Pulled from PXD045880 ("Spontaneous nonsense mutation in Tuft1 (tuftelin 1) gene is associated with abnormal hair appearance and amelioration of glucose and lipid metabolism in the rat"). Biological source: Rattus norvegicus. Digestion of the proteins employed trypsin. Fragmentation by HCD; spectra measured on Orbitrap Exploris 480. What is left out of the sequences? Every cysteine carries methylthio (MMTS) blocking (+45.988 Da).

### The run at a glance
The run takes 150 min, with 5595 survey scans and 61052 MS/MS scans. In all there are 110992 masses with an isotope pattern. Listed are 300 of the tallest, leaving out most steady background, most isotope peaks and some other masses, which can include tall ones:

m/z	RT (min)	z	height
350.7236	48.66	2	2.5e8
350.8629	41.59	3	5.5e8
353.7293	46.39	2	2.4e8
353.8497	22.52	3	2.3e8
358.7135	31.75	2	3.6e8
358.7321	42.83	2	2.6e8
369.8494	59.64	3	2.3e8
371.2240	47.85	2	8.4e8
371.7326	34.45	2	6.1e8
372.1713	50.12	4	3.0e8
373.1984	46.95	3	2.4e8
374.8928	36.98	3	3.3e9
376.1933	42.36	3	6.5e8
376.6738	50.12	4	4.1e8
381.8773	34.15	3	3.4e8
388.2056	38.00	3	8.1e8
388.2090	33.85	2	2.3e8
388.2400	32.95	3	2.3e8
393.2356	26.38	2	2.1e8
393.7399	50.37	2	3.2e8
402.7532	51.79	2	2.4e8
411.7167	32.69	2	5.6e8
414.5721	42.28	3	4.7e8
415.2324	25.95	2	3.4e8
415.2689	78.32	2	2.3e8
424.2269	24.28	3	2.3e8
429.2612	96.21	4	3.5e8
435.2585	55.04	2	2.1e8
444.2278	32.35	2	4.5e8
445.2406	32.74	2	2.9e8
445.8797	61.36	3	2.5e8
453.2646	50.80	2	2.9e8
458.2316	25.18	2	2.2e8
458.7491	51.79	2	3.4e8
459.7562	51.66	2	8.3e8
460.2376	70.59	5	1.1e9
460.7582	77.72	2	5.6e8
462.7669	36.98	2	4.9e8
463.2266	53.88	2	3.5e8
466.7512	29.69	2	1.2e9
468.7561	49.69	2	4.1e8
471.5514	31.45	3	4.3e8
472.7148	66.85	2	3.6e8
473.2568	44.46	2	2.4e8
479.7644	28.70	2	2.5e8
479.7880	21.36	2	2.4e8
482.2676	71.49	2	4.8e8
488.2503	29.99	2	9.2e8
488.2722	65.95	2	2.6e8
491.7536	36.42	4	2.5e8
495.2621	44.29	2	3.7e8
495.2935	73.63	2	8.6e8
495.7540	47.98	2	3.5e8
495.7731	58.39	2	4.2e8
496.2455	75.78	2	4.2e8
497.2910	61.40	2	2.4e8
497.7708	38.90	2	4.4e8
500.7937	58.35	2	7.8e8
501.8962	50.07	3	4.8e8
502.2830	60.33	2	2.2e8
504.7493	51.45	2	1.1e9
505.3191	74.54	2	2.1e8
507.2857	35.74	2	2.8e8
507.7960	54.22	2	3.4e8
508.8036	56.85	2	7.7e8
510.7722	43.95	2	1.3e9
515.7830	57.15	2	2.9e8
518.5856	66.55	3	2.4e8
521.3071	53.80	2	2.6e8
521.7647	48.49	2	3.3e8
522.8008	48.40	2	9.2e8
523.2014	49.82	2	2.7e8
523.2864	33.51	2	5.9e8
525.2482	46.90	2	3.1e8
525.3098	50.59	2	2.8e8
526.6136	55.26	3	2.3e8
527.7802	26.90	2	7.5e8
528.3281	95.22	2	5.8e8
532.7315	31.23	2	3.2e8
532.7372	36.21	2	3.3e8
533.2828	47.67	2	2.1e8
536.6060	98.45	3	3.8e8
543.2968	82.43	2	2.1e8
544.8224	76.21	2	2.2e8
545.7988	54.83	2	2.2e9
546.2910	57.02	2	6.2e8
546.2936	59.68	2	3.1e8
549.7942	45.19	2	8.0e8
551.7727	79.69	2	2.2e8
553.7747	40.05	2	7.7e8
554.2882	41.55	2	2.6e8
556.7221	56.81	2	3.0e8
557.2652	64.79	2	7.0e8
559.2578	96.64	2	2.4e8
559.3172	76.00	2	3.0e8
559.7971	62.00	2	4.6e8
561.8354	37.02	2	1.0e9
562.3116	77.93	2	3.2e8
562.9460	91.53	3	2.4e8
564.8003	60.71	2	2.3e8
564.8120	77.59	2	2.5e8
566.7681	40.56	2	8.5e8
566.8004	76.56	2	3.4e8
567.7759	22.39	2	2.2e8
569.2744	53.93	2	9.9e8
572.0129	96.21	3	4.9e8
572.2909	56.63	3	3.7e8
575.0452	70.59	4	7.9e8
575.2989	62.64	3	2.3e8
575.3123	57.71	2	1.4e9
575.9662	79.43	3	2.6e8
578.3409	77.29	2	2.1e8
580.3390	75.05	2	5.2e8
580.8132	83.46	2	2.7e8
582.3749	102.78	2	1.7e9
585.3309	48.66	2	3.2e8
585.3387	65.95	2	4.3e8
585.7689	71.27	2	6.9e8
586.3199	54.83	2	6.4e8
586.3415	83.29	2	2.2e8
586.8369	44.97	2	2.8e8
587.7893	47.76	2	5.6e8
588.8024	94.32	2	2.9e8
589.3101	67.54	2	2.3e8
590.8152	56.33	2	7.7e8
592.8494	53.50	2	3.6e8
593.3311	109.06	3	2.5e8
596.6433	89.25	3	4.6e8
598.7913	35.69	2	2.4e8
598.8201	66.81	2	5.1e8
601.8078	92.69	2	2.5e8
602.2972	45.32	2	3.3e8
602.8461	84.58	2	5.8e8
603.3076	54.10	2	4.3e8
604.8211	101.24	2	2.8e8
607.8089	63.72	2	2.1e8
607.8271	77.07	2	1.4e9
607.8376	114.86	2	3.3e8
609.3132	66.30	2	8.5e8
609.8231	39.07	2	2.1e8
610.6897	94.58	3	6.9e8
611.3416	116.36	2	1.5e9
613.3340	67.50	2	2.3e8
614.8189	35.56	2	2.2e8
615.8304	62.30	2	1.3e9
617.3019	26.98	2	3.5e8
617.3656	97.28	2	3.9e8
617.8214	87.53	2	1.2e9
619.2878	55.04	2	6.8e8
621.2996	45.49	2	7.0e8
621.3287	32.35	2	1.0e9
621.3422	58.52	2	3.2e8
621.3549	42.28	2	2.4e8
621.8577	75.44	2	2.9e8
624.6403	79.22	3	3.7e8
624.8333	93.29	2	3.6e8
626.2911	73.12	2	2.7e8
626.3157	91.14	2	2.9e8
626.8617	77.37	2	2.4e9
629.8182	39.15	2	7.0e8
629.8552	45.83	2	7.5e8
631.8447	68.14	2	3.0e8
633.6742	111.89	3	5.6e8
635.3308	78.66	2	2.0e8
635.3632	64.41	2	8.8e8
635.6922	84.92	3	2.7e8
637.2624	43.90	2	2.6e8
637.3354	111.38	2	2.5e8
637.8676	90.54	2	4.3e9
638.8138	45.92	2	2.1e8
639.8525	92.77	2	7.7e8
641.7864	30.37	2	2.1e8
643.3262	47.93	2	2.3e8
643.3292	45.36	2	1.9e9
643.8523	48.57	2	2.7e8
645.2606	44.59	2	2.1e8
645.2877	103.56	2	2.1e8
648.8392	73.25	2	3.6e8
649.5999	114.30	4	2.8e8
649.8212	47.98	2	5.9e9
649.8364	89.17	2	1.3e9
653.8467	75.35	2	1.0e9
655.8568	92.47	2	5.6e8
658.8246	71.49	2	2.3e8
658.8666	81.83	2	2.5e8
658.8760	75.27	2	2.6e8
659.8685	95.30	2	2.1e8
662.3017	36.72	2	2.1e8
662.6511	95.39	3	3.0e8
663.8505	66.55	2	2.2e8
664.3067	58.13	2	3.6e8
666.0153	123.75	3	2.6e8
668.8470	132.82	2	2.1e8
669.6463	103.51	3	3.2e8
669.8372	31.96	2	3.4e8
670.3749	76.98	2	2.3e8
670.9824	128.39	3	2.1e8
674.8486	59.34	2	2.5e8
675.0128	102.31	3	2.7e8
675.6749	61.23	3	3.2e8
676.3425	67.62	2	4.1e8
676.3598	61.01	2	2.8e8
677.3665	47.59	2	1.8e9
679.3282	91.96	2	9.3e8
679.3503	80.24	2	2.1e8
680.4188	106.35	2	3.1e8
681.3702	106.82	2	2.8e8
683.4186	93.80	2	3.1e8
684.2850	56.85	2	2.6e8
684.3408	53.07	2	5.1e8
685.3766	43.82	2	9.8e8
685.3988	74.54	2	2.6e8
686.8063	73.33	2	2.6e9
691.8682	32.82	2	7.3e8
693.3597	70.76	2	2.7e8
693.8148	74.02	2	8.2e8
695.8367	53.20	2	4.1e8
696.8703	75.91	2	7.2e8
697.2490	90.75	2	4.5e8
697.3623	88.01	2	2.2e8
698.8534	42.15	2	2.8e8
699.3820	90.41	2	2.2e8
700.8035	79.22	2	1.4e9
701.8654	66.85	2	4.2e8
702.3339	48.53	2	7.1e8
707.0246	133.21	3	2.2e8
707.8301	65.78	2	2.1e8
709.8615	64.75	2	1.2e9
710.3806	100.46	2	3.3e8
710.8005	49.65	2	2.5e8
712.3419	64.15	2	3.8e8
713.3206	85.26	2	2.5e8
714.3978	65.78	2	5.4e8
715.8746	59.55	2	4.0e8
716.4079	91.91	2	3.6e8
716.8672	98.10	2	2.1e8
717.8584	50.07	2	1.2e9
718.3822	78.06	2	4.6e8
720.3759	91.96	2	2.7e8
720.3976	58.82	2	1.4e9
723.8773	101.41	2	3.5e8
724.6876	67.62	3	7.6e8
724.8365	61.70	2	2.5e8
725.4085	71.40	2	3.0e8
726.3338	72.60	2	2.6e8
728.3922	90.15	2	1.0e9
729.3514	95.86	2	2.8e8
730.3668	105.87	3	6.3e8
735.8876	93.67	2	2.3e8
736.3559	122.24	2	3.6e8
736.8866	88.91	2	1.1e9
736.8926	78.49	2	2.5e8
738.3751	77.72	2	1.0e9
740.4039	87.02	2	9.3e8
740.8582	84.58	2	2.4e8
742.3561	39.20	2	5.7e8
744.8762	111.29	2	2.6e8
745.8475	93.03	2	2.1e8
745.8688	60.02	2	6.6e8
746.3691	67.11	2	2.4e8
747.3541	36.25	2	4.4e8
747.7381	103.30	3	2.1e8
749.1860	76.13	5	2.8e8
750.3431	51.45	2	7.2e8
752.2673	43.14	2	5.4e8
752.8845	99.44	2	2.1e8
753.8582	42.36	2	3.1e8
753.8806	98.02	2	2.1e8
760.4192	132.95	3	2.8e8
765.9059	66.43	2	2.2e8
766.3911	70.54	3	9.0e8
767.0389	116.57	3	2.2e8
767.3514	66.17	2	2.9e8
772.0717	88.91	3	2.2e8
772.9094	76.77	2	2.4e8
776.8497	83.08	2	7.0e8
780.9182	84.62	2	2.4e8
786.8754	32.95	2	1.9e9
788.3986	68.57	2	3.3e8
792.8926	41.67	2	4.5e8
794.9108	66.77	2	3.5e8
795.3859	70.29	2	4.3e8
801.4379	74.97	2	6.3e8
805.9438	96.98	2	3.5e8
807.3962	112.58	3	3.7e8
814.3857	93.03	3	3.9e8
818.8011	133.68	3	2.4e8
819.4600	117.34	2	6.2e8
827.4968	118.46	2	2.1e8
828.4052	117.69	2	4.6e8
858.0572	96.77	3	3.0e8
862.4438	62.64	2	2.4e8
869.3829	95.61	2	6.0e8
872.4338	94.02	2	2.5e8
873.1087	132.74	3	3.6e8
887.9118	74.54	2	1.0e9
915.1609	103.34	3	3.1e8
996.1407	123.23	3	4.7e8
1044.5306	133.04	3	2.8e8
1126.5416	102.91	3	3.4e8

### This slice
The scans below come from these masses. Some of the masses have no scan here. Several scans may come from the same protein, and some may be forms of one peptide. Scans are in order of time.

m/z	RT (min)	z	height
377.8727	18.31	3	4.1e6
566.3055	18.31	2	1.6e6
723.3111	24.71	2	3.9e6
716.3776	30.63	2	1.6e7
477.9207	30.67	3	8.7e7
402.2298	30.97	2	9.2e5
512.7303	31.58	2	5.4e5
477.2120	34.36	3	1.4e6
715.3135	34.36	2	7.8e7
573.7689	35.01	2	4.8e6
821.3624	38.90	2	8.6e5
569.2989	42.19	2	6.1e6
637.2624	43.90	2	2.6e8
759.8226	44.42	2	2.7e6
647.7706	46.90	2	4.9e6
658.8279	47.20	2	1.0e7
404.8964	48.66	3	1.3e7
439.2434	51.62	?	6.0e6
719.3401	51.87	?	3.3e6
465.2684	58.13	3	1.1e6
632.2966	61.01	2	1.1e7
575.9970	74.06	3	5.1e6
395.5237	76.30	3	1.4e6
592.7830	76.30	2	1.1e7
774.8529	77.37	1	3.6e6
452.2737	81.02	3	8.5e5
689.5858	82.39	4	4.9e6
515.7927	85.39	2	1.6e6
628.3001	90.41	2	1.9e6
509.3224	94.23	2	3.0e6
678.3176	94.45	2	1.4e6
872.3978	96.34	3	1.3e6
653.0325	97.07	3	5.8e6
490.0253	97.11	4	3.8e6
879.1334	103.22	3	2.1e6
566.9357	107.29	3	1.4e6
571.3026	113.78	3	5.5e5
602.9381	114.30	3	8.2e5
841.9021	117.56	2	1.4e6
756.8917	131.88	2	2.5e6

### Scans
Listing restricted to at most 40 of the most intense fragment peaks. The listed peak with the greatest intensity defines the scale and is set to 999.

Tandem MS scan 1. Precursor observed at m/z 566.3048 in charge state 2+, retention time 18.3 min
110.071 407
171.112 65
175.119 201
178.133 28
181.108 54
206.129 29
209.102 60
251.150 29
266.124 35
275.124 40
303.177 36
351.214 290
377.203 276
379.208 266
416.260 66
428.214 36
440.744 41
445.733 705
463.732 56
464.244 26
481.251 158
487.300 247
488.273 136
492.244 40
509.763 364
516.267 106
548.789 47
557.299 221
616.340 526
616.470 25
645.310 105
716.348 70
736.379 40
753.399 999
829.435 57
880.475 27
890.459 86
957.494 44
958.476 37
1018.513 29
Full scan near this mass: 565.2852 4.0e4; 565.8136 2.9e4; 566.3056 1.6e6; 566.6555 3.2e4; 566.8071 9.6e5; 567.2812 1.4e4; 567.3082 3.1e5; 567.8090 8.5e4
Peaks accounted for: 175.119 [y1], 303.177 [y2], 416.260 [y3], 487.300 [y4], 616.340 [y5], 753.399 [y6], 377.203 [y6++], 890.459 [y7], 445.733 [y7++], 481.251 [y8++], 1018.513 [y9], 509.763 [y9++], 171.112 [b2], 379.208 [b4], 516.267 [b5], 645.310 [b6], 716.348 [b7], 829.435 [b8], 957.494 [b9], 736.379 [y6-NH3], 351.214 [a4], 488.273 [a5], 557.299 [prec-H2O++], 181.108 [internal AH-CO], 209.102 [internal AH], 266.124 [internal GAH], 275.124 [internal HH], 110.071 [imm. H]
Sequence: LGAHHEALQR (confidence 99%)
From: Carbonic anhydrase 5A, mitochondrial (Ca5a, P43165)

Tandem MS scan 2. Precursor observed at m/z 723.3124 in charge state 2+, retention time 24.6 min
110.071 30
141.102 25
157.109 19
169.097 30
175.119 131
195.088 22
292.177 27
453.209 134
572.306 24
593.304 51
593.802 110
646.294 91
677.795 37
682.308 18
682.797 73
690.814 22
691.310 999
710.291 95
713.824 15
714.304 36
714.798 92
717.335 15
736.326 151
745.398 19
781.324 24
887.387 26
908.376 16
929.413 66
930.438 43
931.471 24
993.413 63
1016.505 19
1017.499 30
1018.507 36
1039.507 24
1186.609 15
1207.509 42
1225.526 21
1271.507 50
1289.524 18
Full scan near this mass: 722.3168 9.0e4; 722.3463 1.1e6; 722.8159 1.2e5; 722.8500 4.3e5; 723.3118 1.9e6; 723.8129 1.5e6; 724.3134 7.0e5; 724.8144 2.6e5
Peaks accounted for: 175.119 [y1], 453.209 [y3], 736.326 [y6], 908.376 [y8], 1289.524 [y11], 710.291 [b6], 781.324 [b7], 993.413 [b9], 1271.507 [b11], 157.109 [y1-H2O], 646.294 [b6-CH4SO], 717.335 [b7-CH4SO], 929.413 [b9-CH4SO], 1207.509 [b11-CH4SO], 292.177 [a2], 691.310 [prec-CH4SO++], 714.304 [prec-H2O++], 714.798 [prec-NH3++]
Sequence: RYAM[+15.9949]GDAPDYDR (confidence 99%)
From: Glutathione S-transferase Mu 1 (Gstm1, P04905)

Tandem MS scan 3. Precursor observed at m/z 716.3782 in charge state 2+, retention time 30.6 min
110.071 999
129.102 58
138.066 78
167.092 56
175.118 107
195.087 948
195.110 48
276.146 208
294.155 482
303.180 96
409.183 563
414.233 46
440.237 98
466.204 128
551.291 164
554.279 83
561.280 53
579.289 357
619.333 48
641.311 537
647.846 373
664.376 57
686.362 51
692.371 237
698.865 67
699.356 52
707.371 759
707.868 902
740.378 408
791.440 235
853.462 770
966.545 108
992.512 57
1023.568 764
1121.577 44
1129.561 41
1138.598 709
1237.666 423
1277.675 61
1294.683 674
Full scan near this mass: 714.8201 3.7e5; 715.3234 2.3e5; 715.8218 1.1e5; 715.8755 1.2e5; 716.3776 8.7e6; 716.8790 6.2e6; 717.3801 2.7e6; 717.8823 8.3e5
Peaks accounted for: 175.118 [y1], 303.180 [y3], 440.237 [y4], 554.279 [y5], 641.311 [y6], 740.378 [y7], 853.462 [y8], 966.545 [y9], 1023.568 [y10], 1138.598 [y11], 1237.666 [y12], 619.333 [y12++], 1294.683 [y13], 647.846 [y13++], 195.087 [b2], 294.155 [b3], 409.183 [b4], 466.204 [b5], 579.289 [b6], 692.371 [b7], 791.440 [b8], 992.512 [b10], 1121.577 [y11-NH3], 276.146 [b3-H2O], 561.280 [b6-H2O], 167.092 [a2], 551.291 [a6], 664.376 [a7], 707.371 [prec-H2O++], 707.868 [prec-NH3++], 414.233 [internal LVSN], 110.071 [imm. H]
Sequence: HGVDGILVSNHGAR (confidence 99%)
From: 2-Hydroxyacid oxidase 1 (Hao1, B0BNF9)

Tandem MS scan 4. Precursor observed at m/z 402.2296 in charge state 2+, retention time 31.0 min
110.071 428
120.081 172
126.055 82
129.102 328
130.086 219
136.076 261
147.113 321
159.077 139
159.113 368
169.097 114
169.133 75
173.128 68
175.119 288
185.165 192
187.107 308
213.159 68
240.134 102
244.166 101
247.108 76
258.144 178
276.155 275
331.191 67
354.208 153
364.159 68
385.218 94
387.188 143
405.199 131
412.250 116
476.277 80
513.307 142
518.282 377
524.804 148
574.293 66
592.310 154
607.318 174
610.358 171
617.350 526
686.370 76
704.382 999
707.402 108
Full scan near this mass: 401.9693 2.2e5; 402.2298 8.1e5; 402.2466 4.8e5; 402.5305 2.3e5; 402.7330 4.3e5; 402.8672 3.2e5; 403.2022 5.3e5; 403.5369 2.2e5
Peaks accounted for: 147.113 [y1], 276.155 [y2], 405.199 [y3], 518.282 [y4], 617.350 [y5], 704.382 [y6], 187.107 [b2], 129.102 [y1-H2O], 130.086 [y1-NH3], 258.144 [y2-H2O], 387.188 [y3-H2O], 686.370 [y6-H2O], 169.097 [b2-H2O], 159.113 [a2], 185.165 [internal VL-CO], 213.159 [internal VL]
Sequence: VSVLEEK (confidence 99%)
From: Thyroid hormone receptor interactor 11 (Trip11, A0A8I5ZKA2)

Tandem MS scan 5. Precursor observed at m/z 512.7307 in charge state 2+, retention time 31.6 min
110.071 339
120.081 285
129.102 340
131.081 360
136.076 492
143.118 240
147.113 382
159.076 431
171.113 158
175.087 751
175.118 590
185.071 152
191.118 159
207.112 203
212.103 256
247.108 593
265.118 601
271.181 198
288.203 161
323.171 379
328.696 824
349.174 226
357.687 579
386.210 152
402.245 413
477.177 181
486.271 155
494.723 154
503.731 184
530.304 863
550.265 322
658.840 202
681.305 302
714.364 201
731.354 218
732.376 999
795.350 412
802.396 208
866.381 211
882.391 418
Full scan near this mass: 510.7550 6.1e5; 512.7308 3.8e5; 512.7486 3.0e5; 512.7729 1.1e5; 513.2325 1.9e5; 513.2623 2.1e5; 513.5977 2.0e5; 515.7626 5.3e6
Peaks accounted for: 175.118 [y1], 550.265 [y4], 681.305 [y5], 795.350 [y6], 866.381 [y7], 159.076 [b2], 731.354 [y6-CH4SO], 212.103 [b3-H2O], 131.081 [a2], 503.731 [prec-H2O++]
Sequence: ASANMDLM[+15.9949]R (confidence 95%)
From: Cytosol aminopeptidase (Lap3, Q68FS4)

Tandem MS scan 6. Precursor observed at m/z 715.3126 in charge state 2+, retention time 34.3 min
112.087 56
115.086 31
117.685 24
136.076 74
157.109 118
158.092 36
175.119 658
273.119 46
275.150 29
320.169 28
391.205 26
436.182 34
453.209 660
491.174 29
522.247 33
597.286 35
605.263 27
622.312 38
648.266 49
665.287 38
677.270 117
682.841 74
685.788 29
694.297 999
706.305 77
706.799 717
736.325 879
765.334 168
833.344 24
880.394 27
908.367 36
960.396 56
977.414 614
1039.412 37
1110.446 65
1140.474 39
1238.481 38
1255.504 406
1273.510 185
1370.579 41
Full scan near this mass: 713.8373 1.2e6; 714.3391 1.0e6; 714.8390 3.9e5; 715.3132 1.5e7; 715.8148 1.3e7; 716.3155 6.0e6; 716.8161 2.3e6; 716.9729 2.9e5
Compared with scan 2, the neutral mass is about 16.00 Da lighter. The peaks in common include that scan's y1, y3, y6 and y8. Moved by the same mass: that scan's b6 to 694.297, b7 to 765.334, b9 to 977.414, b11 to 1255.504, y11 to 1273.510.
Peaks accounted for: 175.119 [y1], 453.209 [y3], 665.287 [y5], 736.325 [y6], 908.367 [y8], 1039.412 [y9], 1110.446 [y10], 1273.510 [y11], 320.169 [b2], 391.205 [b3], 522.247 [b4], 694.297 [b6], 765.334 [b7], 977.414 [b9], 1140.474 [b10], 1255.504 [b11], 157.109 [y1-H2O], 158.092 [y1-NH3], 273.119 [y2-NH3], 436.182 [y3-NH3], 648.266 [y5-NH3], 833.344 [y7-H2O], 677.270 [b6-NH3], 960.396 [b9-NH3], 1238.481 [b11-NH3], 706.305 [prec-H2O++], 706.799 [prec-NH3++], 491.174 [internal PDYD], 112.087 [imm. R-NH3], 136.076 [imm. Y]
Sequence: RYAMGDAPDYDR (confidence 99%)
From: Glutathione S-transferase Mu 1 (Gstm1, P04905)

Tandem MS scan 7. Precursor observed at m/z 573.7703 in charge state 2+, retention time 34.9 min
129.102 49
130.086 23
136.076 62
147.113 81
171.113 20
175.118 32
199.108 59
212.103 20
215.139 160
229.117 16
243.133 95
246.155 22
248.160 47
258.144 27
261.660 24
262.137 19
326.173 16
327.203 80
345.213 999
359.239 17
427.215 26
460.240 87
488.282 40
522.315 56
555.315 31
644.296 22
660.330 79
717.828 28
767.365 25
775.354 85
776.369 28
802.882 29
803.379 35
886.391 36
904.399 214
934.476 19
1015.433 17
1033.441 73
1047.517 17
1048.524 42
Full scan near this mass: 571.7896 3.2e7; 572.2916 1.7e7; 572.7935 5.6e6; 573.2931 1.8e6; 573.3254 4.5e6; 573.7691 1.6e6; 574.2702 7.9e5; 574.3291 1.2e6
Peaks accounted for: 175.118 [y1], 246.155 [y2], 359.239 [y3], 488.282 [y4], 660.330 [y6], 775.354 [y7], 904.399 [y8], 1033.441 [y9], 243.133 [b2], 886.391 [y8-H2O], 1015.433 [y9-H2O], 215.139 [a2]
Sequence: LEEDGDELAR (confidence 99%)
From: Oxygen-dependent coproporphyrinogen-III oxidase, mitochondrial (Cpox, Q3B7D0)

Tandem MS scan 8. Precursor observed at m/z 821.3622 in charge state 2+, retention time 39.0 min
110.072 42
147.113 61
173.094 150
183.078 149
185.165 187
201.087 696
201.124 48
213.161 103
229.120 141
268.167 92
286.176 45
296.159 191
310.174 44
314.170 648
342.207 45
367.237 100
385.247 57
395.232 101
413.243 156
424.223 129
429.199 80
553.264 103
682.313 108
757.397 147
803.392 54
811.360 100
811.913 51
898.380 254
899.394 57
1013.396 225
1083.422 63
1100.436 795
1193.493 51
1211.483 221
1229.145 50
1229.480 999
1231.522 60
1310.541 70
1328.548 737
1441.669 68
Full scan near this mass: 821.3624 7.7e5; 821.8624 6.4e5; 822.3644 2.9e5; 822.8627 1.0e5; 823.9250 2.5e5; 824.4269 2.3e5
Peaks accounted for: 147.113 [y1], 310.174 [y2], 424.223 [y3], 553.264 [y4], 682.313 [y5], 811.360 [y6], 898.380 [y7], 1013.396 [y8], 1100.436 [y9], 1229.480 [y10], 1328.548 [y11], 201.087 [b2], 314.170 [b3], 413.243 [b4], 1083.422 [y9-NH3], 1211.483 [y10-H2O], 1310.541 [y11-H2O], 183.078 [b2-H2O], 296.159 [b3-H2O], 395.232 [b4-H2O], 173.094 [a2], 286.176 [a3], 385.247 [a4], 185.165 [internal IV-CO], 201.124 [internal VE-CO], 213.161 [internal IV], 229.120 [internal VE]
Sequence: EAIVESDSEEENYK (confidence 99%)
From: Vacuolar protein sorting 13 homolog A (Vps13a, A0A8I5ZVN0)

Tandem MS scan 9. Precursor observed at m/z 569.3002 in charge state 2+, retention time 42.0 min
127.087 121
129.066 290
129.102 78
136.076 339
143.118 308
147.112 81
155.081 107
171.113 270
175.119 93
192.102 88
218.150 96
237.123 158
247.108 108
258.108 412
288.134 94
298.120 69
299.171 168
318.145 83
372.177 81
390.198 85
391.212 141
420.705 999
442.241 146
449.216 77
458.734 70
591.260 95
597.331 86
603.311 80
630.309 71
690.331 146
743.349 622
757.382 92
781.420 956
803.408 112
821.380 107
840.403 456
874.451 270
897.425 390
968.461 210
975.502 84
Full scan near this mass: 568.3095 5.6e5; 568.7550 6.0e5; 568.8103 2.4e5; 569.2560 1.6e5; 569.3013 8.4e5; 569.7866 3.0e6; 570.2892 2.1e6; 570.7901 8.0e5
Peaks accounted for: 175.119 [y1], 597.331 [y5], 299.171 [y5++], 781.420 [y7], 391.212 [y7++], 129.066 [b2], 258.108 [b3]
Sequence: GAEVPSPPVER (confidence 98%)
From: Zinc phosphodiesterase ELAC protein 2 (Elac2, Q8CGS5)
Probably co-isolated: YTALVDAEEK (2+), giving 147.112 [y1], 591.260 [y5], 690.331 [y6], 874.451 [y8], 975.502 [y9]

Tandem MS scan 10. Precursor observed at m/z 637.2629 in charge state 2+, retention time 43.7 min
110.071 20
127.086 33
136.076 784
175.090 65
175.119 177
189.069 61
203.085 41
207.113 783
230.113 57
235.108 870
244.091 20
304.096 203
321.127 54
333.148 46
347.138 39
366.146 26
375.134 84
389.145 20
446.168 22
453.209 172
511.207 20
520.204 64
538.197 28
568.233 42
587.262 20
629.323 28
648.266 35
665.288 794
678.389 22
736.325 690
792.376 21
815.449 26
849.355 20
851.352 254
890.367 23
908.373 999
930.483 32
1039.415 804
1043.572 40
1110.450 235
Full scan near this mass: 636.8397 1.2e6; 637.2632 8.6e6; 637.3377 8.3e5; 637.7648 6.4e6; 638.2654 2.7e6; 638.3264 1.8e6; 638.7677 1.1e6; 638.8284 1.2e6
Against scan 6, this peptide measures about 156.10 Da lighter. The peaks in common include scan 6's y1, y3, y5, y6, y8, y9 and y10. Shifted by that mass: that scan's b3 to 235.108 (b2 here), b4 to 366.146 (b3 here), b6 to 538.197 (b5 here).
Peaks accounted for: 175.119 [y1], 453.209 [y3], 568.233 [y4], 665.288 [y5], 333.148 [y5++], 736.325 [y6], 851.352 [y7], 908.373 [y8], 1039.415 [y9], 1110.450 [y10], 235.108 [b2], 366.146 [b3], 538.197 [b5], 648.266 [y5-NH3], 890.367 [y8-H2O], 511.207 [y9-H2O++], 207.113 [a2], 175.090 [internal AM-CO], 189.069 [internal MG], 203.085 [internal AM], 244.091 [internal GDA], 304.096 [internal MGD], 375.134 [internal AMGD], 136.076 [imm. Y]
Sequence: YAMGDAPDYDR (confidence 99%)
From: Glutathione S-transferase Mu 1 (Gstm1, P04905)

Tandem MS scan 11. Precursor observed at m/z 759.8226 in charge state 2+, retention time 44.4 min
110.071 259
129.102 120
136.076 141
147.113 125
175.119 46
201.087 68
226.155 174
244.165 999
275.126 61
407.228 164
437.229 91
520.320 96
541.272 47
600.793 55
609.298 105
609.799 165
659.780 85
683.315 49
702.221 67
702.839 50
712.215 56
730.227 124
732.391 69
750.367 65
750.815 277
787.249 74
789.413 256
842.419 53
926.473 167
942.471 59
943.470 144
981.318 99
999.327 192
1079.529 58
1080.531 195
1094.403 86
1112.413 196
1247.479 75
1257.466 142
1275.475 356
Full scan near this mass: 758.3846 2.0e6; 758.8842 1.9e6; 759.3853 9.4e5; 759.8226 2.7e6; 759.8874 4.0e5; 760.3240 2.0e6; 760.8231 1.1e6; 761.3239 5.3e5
Peaks accounted for: 147.113 [y1], 244.165 [y2], 407.228 [y3], 732.391 [y6], 789.413 [y7], 926.473 [y8], 659.780 [y11++], 201.087 [b2], 730.227 [b6], 787.249 [b7], 999.327 [b9], 1112.413 [b10], 1275.475 [b11], 129.102 [y1-H2O], 226.155 [y2-H2O], 712.215 [b6-H2O], 981.318 [b9-H2O], 1094.403 [b10-H2O], 1257.466 [b11-H2O], 1247.479 [a11], 750.815 [prec-H2O++], 110.071 [imm. H], 136.076 [imm. Y]
Sequence: EACDQHGPDIYPK (confidence 99%)
From: Oxygen-dependent coproporphyrinogen-III oxidase, mitochondrial (Cpox, Q3B7D0)

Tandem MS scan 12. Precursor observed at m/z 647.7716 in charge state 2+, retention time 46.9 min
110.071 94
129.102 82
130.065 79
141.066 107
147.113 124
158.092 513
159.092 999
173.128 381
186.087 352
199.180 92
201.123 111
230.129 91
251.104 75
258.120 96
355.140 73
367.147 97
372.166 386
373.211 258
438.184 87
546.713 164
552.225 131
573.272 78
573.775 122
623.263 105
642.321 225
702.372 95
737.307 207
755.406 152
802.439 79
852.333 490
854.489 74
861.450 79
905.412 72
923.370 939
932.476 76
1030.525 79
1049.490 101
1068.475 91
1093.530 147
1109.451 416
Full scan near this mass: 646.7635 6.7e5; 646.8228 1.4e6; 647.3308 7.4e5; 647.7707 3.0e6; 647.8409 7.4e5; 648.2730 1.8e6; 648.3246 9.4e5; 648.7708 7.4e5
Peaks accounted for: 147.113 [y1], 367.147 [y3], 438.184 [y4], 552.225 [y5], 623.263 [y6], 737.307 [y7], 852.333 [y8], 923.370 [y9], 1109.451 [y10], 186.087 [b2], 372.166 [b3], 129.102 [y1-H2O], 201.123 [y2-NH3], 546.713 [y10-NH3++], 355.140 [b3-NH3], 158.092 [a2], 159.092 [imm. W]
Sequence: NAWADNANACAK (confidence 99%)
From: Phosphatidylinositol-3-phosphatase SAC1 (Sacm1l, Q9ES21)

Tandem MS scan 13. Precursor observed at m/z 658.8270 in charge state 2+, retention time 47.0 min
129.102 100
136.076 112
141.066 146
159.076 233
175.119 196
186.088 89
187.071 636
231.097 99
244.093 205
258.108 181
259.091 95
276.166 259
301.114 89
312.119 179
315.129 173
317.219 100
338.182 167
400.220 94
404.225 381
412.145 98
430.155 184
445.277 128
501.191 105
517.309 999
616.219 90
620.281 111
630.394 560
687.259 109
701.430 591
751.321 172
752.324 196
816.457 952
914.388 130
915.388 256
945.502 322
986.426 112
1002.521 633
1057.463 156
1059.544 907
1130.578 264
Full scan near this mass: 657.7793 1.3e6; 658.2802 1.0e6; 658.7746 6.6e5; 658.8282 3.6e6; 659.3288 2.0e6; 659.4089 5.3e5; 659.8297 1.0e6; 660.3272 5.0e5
Peaks accounted for: 175.119 [y1], 276.166 [y2], 404.225 [y3], 517.309 [y4], 630.394 [y5], 701.430 [y6], 816.457 [y7], 945.502 [y8], 1002.521 [y9], 1059.544 [y10], 1130.578 [y11], 187.071 [b2], 258.108 [b3], 315.129 [b4], 501.191 [b6], 616.219 [b7], 687.259 [b8], 400.220 [y7-NH3++], 159.076 [a2], 186.088 [internal AGG], 244.093 [internal DAG], 301.114 [internal DAGG]
Sequence: ADAGGEDAILQTR (confidence 99%)
From: Ubiquitin-like-conjugating enzyme ATG3 (Atg3, Q6AZ50)

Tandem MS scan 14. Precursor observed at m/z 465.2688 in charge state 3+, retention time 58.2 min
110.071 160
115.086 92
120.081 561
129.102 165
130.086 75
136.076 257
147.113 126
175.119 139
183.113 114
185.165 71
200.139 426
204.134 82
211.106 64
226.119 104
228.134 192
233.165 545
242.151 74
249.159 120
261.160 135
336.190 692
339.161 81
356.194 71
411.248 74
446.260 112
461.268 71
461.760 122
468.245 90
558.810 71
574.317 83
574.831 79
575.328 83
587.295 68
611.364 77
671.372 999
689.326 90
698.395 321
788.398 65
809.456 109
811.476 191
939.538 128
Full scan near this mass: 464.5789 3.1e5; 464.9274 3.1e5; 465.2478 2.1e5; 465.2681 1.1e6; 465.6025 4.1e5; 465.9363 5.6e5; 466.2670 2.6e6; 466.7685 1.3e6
Peaks accounted for: 175.119 [y1], 411.248 [y3], 611.364 [y5], 698.395 [y6], 811.476 [y7], 939.538 [y8], 228.134 [b2], 356.194 [b3], 461.268 [y8-H2O++], 461.760 [y8-NH3++], 574.831 [y10-H2O++], 575.328 [y10-NH3++], 211.106 [b2-NH3], 200.139 [a2], 110.071 [imm. H]
Sequence: NLQVQISSIHVR (confidence 99%)
From: Vacuolar protein sorting 13 homolog A (Vps13a, A0A8I5ZVN0)

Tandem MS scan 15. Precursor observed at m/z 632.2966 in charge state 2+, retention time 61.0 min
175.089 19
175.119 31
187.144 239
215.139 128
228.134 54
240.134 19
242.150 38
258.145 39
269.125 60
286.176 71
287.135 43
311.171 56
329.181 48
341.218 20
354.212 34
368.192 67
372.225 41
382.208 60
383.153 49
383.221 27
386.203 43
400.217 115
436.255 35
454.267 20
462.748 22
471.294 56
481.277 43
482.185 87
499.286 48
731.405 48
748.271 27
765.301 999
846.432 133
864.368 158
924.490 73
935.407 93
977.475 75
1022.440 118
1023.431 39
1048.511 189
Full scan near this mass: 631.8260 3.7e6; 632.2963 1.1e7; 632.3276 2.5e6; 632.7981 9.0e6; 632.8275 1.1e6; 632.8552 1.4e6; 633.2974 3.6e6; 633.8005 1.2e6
Peaks accounted for: 175.119 [y1], 482.185 [y4], 765.301 [y7], 383.153 [y7++], 864.368 [y8], 935.407 [y9], 1022.440 [y10], 242.150 [b3], 329.181 [b4], 400.217 [b5], 499.286 [b6], 748.271 [y7-NH3], 311.171 [b4-H2O], 382.208 [b5-H2O], 481.277 [b6-H2O], 372.225 [a5], 471.294 [a6], 240.134 [internal GLS-H2O], 258.145 [internal GLS]
Sequence: AGLSAVPADACSR (confidence 99%)
From: N-acylneuraminate cytidylyltransferase (Cmas, F7F0E0)

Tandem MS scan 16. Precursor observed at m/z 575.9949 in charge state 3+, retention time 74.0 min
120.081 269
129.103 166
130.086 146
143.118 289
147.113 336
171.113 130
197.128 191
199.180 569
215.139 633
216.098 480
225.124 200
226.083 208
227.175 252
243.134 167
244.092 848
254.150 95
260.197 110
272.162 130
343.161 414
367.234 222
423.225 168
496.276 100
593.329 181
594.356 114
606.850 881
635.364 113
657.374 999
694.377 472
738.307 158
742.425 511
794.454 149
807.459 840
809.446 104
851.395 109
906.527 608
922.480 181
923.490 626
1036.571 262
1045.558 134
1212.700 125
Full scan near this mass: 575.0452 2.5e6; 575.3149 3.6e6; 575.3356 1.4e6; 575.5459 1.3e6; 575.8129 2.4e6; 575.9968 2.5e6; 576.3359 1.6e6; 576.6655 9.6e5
Peaks accounted for: 147.113 [y1], 260.197 [y2], 1212.700 [y10], 606.850 [y10++], 657.374 [y11++], 742.425 [y13++], 243.134 [b2], 129.103 [y1-H2O], 130.086 [y1-NH3], 225.124 [b2-H2O], 496.276 [b5-H2O], 593.329 [b6-H2O], 694.377 [b7-H2O], 807.459 [b8-H2O], 215.139 [a2], 272.162 [a3], 143.118 [internal LG-CO], 171.113 [internal LG], 199.180 [internal II-CO], 227.175 [internal II]
Sequence: ELGITPTIIRDEQLK (confidence 90%)
From: Aminopeptidase-like 1 (Npepl1, A0A8I5Y6D5)

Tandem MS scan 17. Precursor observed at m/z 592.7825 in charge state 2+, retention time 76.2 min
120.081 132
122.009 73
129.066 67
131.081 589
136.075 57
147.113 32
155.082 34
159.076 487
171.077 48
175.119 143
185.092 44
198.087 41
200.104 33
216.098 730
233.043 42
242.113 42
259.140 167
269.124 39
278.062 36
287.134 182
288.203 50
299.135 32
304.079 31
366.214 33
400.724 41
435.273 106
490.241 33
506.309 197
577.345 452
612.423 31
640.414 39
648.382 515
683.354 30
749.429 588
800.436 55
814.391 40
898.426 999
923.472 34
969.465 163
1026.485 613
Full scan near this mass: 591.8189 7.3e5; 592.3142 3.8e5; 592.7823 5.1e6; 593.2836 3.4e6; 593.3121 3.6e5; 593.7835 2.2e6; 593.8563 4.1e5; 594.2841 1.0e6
Peaks accounted for: 175.119 [y1], 288.203 [y2], 435.273 [y3], 506.309 [y4], 577.345 [y5], 648.382 [y6], 749.429 [y7], 898.426 [y8], 969.465 [y9], 1026.485 [y10], 159.076 [b2], 216.098 [b3], 287.134 [b4], 366.214 [y7-H2O++], 198.087 [b3-H2O], 269.124 [b4-H2O], 131.081 [a2], 259.140 [a4], 129.066 [internal AG], 200.104 [internal AGA], 278.062 [internal GAC], 120.081 [imm. F]
Sequence: SAGACTAAAFLR (confidence 99%)
From: Cytosol aminopeptidase (Lap3, Q68FS4)

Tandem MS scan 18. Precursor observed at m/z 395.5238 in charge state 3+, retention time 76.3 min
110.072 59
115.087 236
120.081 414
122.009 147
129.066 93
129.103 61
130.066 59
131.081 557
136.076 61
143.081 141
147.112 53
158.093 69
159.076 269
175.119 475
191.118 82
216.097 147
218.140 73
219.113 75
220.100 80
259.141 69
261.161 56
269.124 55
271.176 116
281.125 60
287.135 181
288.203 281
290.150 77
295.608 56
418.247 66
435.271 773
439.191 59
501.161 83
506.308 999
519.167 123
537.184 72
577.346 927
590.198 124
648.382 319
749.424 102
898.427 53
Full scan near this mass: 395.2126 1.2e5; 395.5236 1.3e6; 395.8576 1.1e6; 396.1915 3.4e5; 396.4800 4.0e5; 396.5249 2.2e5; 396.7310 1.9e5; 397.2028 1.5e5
Same neutral mass as scan 17, at another charge and at about the same time. Recurring here: scan 17's y1, y2, y3, y4, y5, y6, y7 and y8.
Peaks accounted for: 175.119 [y1], 288.203 [y2], 435.271 [y3], 218.140 [y3++], 506.308 [y4], 577.346 [y5], 648.382 [y6], 749.424 [y7], 898.427 [y8], 159.076 [b2], 216.097 [b3], 287.135 [b4], 537.184 [b6], 158.093 [y1-NH3], 271.176 [y2-NH3], 418.247 [y3-NH3], 269.124 [b4-H2O], 519.167 [b6-H2O], 131.081 [a2], 259.141 [a4], 115.087 [internal AA-CO], 129.066 [internal AG], 143.081 [internal AA], 191.118 [internal AF-CO], 219.113 [internal AF], 261.161 [internal FL], 290.150 [internal AAF], 120.081 [imm. F]
Sequence: SAGACTAAAFLR (confidence 99%)
From: Cytosol aminopeptidase (Lap3, Q68FS4)

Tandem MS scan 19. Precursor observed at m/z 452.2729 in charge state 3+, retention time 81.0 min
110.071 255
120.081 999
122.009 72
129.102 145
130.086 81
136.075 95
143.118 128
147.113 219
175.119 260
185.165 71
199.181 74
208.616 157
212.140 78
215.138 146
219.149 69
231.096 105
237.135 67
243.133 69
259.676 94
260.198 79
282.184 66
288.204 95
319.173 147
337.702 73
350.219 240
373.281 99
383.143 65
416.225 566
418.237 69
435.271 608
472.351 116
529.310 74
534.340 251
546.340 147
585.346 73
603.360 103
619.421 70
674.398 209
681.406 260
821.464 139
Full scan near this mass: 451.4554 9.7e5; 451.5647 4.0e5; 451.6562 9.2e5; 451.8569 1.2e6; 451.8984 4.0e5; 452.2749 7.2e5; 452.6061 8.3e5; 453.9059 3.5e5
Peaks accounted for: 175.119 [y1], 288.204 [y2], 435.271 [y3], 534.340 [y4], 681.406 [y5], 350.219 [b3], 546.340 [b5], 674.398 [b6], 337.702 [b6++], 821.464 [b7], 185.165 [a2], 237.135 [internal VH], 110.071 [imm. H], 120.081 [imm. F]
Sequence: LVHPVQFVFLR (confidence 99%)
From: GDP-Man:Man(3)GlcNAc(2)-PP-Dol alpha-1,2-mannosyltransferase (Alg11, A6IW88)

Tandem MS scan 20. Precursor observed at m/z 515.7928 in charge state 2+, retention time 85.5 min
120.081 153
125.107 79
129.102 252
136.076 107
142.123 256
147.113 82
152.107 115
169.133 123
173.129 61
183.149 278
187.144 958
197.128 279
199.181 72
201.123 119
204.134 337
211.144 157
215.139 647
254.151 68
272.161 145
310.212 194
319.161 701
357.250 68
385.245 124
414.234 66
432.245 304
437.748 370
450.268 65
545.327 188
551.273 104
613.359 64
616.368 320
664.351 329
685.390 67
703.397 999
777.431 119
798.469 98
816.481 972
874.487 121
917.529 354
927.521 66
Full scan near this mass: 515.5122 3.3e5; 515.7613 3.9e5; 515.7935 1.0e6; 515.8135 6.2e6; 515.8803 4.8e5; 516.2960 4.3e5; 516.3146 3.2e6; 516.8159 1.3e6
Peaks accounted for: 147.113 [y1], 551.273 [y5], 664.351 [y6], 777.431 [y7], 874.487 [y8], 437.748 [y8++], 254.151 [b3], 129.102 [a2]
Sequence: GVPIIVVGCK (confidence 90%)
From: Ras homolog family member D (Rhod, A0A8I6GKV0)
Probably co-isolated: LTLSALLDGK (2+), giving 204.134 [y2], 215.139 [b2], 319.161 [y3], 432.245 [y4], 545.327 [y5], 616.368 [y6], 703.397 [y7], 816.481 [y8], 917.529 [y9]

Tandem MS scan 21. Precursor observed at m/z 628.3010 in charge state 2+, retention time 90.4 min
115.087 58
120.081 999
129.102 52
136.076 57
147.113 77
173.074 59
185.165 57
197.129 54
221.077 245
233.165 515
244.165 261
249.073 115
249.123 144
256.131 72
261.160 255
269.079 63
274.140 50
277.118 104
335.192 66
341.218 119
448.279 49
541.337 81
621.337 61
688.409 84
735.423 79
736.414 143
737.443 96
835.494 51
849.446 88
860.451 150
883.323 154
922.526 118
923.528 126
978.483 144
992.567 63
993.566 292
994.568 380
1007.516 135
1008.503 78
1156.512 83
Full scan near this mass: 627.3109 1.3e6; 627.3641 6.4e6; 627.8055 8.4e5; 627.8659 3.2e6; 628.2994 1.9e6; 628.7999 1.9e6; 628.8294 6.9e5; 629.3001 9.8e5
Peaks accounted for: 147.113 [y1], 244.165 [y2], 541.337 [y5], 688.409 [y6], 860.451 [y8], 1007.516 [y9], 1156.512 [y10], 249.073 [b2], 129.102 [y1-H2O], 221.077 [a2], 120.081 [imm. F]
Sequence: VCFGDFPTVPK (confidence 99%)
From: Zinc phosphodiesterase ELAC protein 2 (Elac2, Q8CGS5)
Probably co-isolated: FLASVSTVLTSK (2+), giving 261.160 [b2], 335.192 [y3], 448.279 [y4], 735.423 [y7], 992.567 [y10]

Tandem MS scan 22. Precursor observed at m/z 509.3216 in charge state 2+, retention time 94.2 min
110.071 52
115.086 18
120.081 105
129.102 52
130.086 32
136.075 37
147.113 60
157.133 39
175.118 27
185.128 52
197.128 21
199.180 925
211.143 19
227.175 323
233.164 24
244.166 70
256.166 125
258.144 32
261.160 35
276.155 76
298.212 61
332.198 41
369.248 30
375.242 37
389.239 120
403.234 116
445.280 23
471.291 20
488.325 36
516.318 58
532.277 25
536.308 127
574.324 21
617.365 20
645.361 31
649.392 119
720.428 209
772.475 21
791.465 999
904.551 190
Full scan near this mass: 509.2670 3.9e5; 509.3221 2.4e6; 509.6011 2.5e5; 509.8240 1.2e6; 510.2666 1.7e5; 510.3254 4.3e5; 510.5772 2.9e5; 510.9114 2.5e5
Peaks accounted for: 147.113 [y1], 276.155 [y2], 389.239 [y3], 536.308 [y4], 649.392 [y5], 720.428 [y6], 791.465 [y7], 904.551 [y8], 227.175 [b2], 298.212 [b3], 369.248 [b4], 129.102 [y1-H2O], 130.086 [y1-NH3], 258.144 [y2-H2O], 199.180 [a2], 157.133 [internal LA-CO], 185.128 [internal LA], 233.164 [internal LF-CO], 256.166 [internal LAA], 261.160 [internal LF], 332.198 [internal ALF], 403.234 [internal AALF], 445.280 [internal ALFL], 120.081 [imm. F]
Sequence: LLAALFLEK (confidence 99%)
From: ATP-binding cassette sub-family G member 8 (Abcg8, P58428)

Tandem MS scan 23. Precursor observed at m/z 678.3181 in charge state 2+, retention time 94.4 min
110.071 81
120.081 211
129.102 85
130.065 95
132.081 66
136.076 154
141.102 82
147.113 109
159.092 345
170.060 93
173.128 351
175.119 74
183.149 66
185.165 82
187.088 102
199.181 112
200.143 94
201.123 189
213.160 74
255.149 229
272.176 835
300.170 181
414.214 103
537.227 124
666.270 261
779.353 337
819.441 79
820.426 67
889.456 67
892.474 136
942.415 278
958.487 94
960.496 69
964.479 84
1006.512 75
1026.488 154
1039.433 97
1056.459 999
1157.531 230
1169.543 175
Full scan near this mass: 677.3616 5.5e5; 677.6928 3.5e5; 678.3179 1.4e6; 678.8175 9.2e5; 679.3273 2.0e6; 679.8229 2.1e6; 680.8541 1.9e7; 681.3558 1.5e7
Peaks accounted for: 175.119 [y1], 537.227 [y4], 666.270 [y5], 779.353 [y6], 942.415 [y7], 1056.459 [y8], 1169.543 [y9], 300.170 [b2], 414.214 [b3], 1039.433 [y8-NH3], 272.176 [a2], 136.076 [imm. Y], 159.092 [imm. W]
Sequence: WINYLEVNCR (confidence 99%)
From: Long-chain-fatty-acid--CoA ligase 4 (Acsl4, O35547)

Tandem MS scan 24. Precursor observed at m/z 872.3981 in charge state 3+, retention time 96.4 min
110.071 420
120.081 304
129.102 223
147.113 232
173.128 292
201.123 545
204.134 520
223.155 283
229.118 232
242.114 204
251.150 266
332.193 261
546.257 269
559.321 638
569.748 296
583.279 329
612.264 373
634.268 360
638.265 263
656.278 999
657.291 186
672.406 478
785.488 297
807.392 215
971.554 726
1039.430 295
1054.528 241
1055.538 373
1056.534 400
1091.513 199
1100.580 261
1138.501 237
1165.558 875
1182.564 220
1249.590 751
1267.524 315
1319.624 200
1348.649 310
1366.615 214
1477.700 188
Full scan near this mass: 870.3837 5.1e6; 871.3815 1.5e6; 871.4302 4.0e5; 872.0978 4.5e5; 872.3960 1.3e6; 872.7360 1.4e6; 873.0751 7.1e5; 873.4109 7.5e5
Peaks accounted for: 147.113 [y1], 204.134 [y2], 332.193 [y3], 559.321 [y5], 672.406 [y6], 785.488 [y7], 971.554 [y9], 1100.580 [y10], 1249.590 [y11], 1348.649 [y12], 1477.700 [y13], 656.278 [b5], 1039.430 [b9], 1138.501 [b10], 569.748 [b10++], 1267.524 [b11], 634.268 [b11++], 1366.615 [b12], 129.102 [y1-H2O], 638.265 [b5-H2O], 201.123 [internal VE-CO], 229.118 [internal VE], 612.264 [internal PGDNVE], 110.071 [imm. H], 120.081 [imm. F]
Sequence: EHNFQPGDNVEVCEGELINLQGK (confidence 99%)
From: Transcription elongation factor SPT5 (Supt5h, A0A8I5ZR84)

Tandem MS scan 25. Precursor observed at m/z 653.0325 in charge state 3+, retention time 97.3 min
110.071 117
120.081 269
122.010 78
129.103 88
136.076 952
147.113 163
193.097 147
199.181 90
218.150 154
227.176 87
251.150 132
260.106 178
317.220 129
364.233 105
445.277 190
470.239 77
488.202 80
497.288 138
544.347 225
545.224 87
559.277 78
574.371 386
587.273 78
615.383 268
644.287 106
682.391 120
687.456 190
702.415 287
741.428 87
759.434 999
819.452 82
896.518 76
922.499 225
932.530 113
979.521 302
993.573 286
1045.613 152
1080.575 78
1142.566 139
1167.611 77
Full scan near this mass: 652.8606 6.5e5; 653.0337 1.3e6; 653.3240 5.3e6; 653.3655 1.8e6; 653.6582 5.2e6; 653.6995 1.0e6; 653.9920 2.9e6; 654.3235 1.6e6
Peaks accounted for: 147.113 [y1], 470.239 [y4], 682.391 [y6], 896.518 [y8], 993.573 [y9], 497.288 [y9++], 1142.566 [y10], 251.150 [b2], 364.233 [b3], 574.371 [b5], 687.456 [b6], 129.103 [y1-H2O], 488.202 [internal IQCP], 110.071 [imm. H]
Sequence: HLLPLIQCPTLIVHGEK (confidence 99%)
From: Biphenyl hydrolase like (Bphl, F7FBS0)

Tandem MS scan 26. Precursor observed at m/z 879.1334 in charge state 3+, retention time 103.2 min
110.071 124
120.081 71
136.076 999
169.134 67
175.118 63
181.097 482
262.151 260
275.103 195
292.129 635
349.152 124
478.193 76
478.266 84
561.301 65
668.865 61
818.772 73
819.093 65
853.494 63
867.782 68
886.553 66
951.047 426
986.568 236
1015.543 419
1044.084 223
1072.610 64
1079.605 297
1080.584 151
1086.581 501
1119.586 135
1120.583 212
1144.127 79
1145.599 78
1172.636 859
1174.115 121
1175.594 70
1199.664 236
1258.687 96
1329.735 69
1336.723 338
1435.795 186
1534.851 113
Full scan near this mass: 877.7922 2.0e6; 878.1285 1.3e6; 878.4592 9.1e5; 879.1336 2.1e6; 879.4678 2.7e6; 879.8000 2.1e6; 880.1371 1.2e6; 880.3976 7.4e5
Peaks accounted for: 175.118 [y1], 262.151 [y2], 1015.543 [y9], 1086.581 [y10], 1199.664 [y11], 1336.723 [y12], 668.865 [y12++], 1435.795 [y13], 1534.851 [y14], 951.047 [y18++], 986.568 [y19++], 1044.084 [y20++], 1079.605 [y21++], 1144.127 [y22++], 1172.636 [y23++], 292.129 [b2], 349.152 [b3], 478.193 [b4], 275.103 [b2-NH3], 110.071 [imm. H], 136.076 [imm. Y]
Sequence: YQGEADAPVAVVVHIAPESVLIDSR (confidence 99%)
From: Zinc phosphodiesterase ELAC protein 2 (Elac2, Q8CGS5)

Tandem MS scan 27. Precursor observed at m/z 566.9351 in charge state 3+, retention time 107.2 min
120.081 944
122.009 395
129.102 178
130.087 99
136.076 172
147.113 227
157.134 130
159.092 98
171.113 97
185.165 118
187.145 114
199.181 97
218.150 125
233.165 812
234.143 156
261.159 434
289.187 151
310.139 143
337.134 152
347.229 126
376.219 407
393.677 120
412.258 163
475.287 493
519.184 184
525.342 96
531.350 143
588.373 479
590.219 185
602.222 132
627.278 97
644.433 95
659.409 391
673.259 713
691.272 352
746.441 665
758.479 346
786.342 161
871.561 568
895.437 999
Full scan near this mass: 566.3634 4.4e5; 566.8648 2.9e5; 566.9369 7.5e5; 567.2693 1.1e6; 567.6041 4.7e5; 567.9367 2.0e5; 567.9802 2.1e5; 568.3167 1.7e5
Peaks accounted for: 147.113 [y1], 218.150 [y2], 289.187 [y3], 376.219 [y4], 475.287 [y5], 588.373 [y6], 659.409 [y7], 746.441 [y8], 895.437 [y9], 519.184 [b6], 590.219 [b7], 691.272 [b8], 129.102 [y1-H2O], 130.087 [y1-NH3], 673.259 [b8-H2O], 786.342 [b9-H2O]
Sequence: ADM[+15.9949]GGAATICSAIVSAAK (confidence 99%)
From: Cytosol aminopeptidase (Lap3, Q68FS4)

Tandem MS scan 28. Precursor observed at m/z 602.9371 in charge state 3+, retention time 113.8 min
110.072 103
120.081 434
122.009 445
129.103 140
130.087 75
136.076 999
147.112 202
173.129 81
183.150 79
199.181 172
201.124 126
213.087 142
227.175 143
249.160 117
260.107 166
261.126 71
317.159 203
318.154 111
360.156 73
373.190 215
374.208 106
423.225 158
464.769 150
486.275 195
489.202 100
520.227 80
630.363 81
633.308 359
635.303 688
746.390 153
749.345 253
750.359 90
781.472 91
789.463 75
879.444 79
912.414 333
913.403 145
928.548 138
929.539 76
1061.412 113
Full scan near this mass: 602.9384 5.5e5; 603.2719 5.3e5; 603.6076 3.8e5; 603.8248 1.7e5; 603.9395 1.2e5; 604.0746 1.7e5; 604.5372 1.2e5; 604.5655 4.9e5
Peaks accounted for: 147.112 [y1], 423.225 [y3], 635.303 [y5], 318.154 [y5++], 749.345 [y6], 912.414 [y7], 1061.412 [y8], 260.107 [b2], 373.190 [b3], 486.275 [b4], 633.308 [b5], 746.390 [b6], 129.103 [y1-H2O], 130.087 [y1-NH3], 199.181 [internal LI-CO], 213.087 [internal PD], 227.175 [internal LI], 261.126 [internal IM[+15.9949]], 360.156 [internal PDF], 374.208 [internal LIM[+15.9949]], 120.081 [imm. F], 136.076 [imm. Y]
Sequence: MQLIM[+15.9949]LCYNPDFEK (confidence 99%)
From: Glutathione S-transferase Mu 1 (Gstm1, P04905)

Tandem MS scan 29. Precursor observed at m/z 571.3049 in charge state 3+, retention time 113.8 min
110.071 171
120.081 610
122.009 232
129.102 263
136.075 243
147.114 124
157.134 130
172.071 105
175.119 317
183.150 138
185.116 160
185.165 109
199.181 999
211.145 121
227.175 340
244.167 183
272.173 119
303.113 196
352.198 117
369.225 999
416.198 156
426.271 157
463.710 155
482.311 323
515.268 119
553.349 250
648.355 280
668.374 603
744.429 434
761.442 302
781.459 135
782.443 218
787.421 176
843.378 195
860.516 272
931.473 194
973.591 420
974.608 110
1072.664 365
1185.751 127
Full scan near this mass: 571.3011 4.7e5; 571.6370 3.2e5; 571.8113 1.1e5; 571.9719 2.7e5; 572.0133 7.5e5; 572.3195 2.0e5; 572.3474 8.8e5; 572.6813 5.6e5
Peaks accounted for: 175.119 [y1], 272.173 [y2], 369.225 [y3], 185.116 [y3++], 482.311 [y4], 553.349 [y5], 668.374 [y6], 781.459 [y7], 227.175 [b2], 426.271 [b4], 782.443 [b7], 352.198 [y3-NH3], 199.181 [a2], 183.150 [internal LP-CO], 211.145 [internal LP]
Sequence: IIQALNECLDALPPR (confidence 99%)
From: Sedoheptulokinase (Shpk, A6HGI8)
Probably co-isolated: LLGNMIVIVLGHHLGK (3+), giving 147.114 [y1], 648.355 [y6], 761.442 [y7], 860.516 [y8], 973.591 [y9], 1072.664 [y10], 1185.751 [y11]

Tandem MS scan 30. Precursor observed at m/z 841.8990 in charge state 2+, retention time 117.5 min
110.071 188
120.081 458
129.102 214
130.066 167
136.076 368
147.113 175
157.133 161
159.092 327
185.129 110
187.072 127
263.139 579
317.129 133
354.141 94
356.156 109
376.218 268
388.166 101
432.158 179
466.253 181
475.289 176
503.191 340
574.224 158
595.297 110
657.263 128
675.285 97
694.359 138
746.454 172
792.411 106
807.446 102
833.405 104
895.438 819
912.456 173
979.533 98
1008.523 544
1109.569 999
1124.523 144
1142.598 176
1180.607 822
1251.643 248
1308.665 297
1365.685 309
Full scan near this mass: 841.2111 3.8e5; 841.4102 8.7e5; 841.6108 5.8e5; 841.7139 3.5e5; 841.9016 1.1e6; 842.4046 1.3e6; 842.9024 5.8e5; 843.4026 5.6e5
Relative to scan 27, this peptide measures about 16.00 Da lighter. The peaks in common include that scan's y1, y4, y5 and y9. Shifted by that mass: that scan's b6 to 503.191, b7 to 574.224, b8 to 675.285.
Peaks accounted for: 147.113 [y1], 376.218 [y4], 475.289 [y5], 895.438 [y9], 1008.523 [y10], 1109.569 [y11], 1180.607 [y12], 1251.643 [y13], 1308.665 [y14], 1365.685 [y15], 187.072 [b2], 432.158 [b5], 503.191 [b6], 574.224 [b7], 675.285 [b8], 129.102 [y1-H2O], 657.263 [b8-H2O], 157.133 [internal AI-CO], 185.129 [internal AI], 317.129 [internal MGGA]
Sequence: ADMGGAATICSAIVSAAK (confidence 99%)
From: Cytosol aminopeptidase (Lap3, Q68FS4)

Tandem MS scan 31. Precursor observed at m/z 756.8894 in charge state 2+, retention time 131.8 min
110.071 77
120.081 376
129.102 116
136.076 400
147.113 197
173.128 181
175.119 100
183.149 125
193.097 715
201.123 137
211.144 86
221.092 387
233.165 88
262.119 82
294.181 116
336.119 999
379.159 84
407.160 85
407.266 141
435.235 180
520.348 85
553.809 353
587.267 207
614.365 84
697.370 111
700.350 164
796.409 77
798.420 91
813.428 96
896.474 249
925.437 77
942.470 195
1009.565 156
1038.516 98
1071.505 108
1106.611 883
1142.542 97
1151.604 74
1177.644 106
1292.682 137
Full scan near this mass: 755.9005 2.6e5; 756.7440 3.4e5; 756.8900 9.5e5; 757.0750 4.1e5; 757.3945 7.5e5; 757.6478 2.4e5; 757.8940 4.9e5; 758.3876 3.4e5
Peaks accounted for: 147.113 [y1], 294.181 [y2], 407.266 [y3], 520.348 [y4], 896.474 [y7], 1009.565 [y8], 1106.611 [y9], 553.809 [y9++], 1177.644 [y10], 1292.682 [y11], 221.092 [b2], 336.119 [b3], 407.160 [b4], 129.102 [y1-H2O], 193.097 [a2], 379.159 [a4], 183.149 [internal PL-CO], 211.144 [internal PL], 587.267 [internal PLCNL], 700.350 [internal PLCNLI], 120.081 [imm. F], 136.076 [imm. Y]
Sequence: GYDAPLCNLILFK (confidence 99%)
From: Long-chain-fatty-acid--CoA ligase 4 (Acsl4, O35547)

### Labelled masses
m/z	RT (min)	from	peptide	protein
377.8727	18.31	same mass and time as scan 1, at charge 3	LGAHHEALQR	Ca5a
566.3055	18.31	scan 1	LGAHHEALQR	Ca5a
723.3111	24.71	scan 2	RYAM[+15.9949]GDAPDYDR	Gstm1
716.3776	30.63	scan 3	HGVDGILVSNHGAR	Hao1
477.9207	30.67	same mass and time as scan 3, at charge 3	HGVDGILVSNHGAR	Hao1
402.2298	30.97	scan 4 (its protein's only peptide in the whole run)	VSVLEEK	Trip11 (rests on one peptide)
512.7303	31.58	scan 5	ASANMDLM[+15.9949]R	Lap3
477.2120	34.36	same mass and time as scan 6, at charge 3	RYAMGDAPDYDR	Gstm1
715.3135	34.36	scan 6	RYAMGDAPDYDR	Gstm1
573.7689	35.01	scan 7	LEEDGDELAR	Cpox
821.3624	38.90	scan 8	EAIVESDSEEENYK	Vps13a
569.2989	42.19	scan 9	GAEVPSPPVER	Elac2
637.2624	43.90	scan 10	YAMGDAPDYDR	Gstm1
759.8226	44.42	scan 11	EACDQHGPDIYPK	Cpox
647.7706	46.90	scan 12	NAWADNANACAK	Sacm1l
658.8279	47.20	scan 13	ADAGGEDAILQTR	Atg3
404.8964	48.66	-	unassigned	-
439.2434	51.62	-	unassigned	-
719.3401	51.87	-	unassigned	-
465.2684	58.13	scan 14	NLQVQISSIHVR	Vps13a
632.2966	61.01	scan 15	AGLSAVPADACSR	Cmas
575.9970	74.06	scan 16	ELGITPTIIRDEQLK	Npepl1
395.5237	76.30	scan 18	SAGACTAAAFLR	Lap3
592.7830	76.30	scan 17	SAGACTAAAFLR	Lap3
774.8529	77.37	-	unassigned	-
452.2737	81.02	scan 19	LVHPVQFVFLR	Alg11
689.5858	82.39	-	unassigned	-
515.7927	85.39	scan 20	GVPIIVVGCK	Rhod
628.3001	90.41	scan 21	VCFGDFPTVPK	Elac2
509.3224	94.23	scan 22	LLAALFLEK	Abcg8
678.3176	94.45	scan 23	WINYLEVNCR	Acsl4
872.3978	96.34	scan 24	EHNFQPGDNVEVCEGELINLQGK	Supt5h
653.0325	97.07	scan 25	HLLPLIQCPTLIVHGEK	Bphl
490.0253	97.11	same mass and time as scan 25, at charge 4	HLLPLIQCPTLIVHGEK	Bphl
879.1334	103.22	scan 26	YQGEADAPVAVVVHIAPESVLIDSR	Elac2
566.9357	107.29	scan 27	ADM[+15.9949]GGAATICSAIVSAAK	Lap3
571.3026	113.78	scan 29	IIQALNECLDALPPR	Shpk
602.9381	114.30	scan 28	MQLIM[+15.9949]LCYNPDFEK	Gstm1
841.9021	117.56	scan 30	ADMGGAATICSAIVSAAK	Lap3
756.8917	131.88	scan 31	GYDAPLCNLILFK	Acsl4

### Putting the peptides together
- Scans 2, 6, 10 and 28: 3 peptides of Glutathione S-transferase Mu 1 (Gstm1, P04905). These scans cover residues 32-43 and 109-122 of its 218 residues.
- Scans 5, 17, 18, 27 and 30: 3 peptides of Cytosol aminopeptidase (Lap3, Q68FS4). These scans cover residues 295-321 and 458-469 of its 519 residues.
- Scans 7 and 11: 2 peptides of Oxygen-dependent coproporphyrinogen-III oxidase, mitochondrial (Cpox, Q3B7D0). These scans cover residues 105-114 and 291-303 of its 443 residues.
- Scans 8 and 14: 2 peptides of Vacuolar protein sorting 13 homolog A (Vps13a, A0A8I5ZVN0). These scans cover residues 150-161 and 1805-1818 of its 3456 residues.
- Scans 9, 21 and 26: 3 peptides of Zinc phosphodiesterase ELAC protein 2 (Elac2, Q8CGS5). These scans cover residues 328-352, 612-622 and 751-761 of its 827 residues.
- Scans 23 and 31: 2 peptides of Long-chain-fatty-acid--CoA ligase 4 (Acsl4, O35547). These scans cover residues 125-134 and 414-426 of its 711 residues.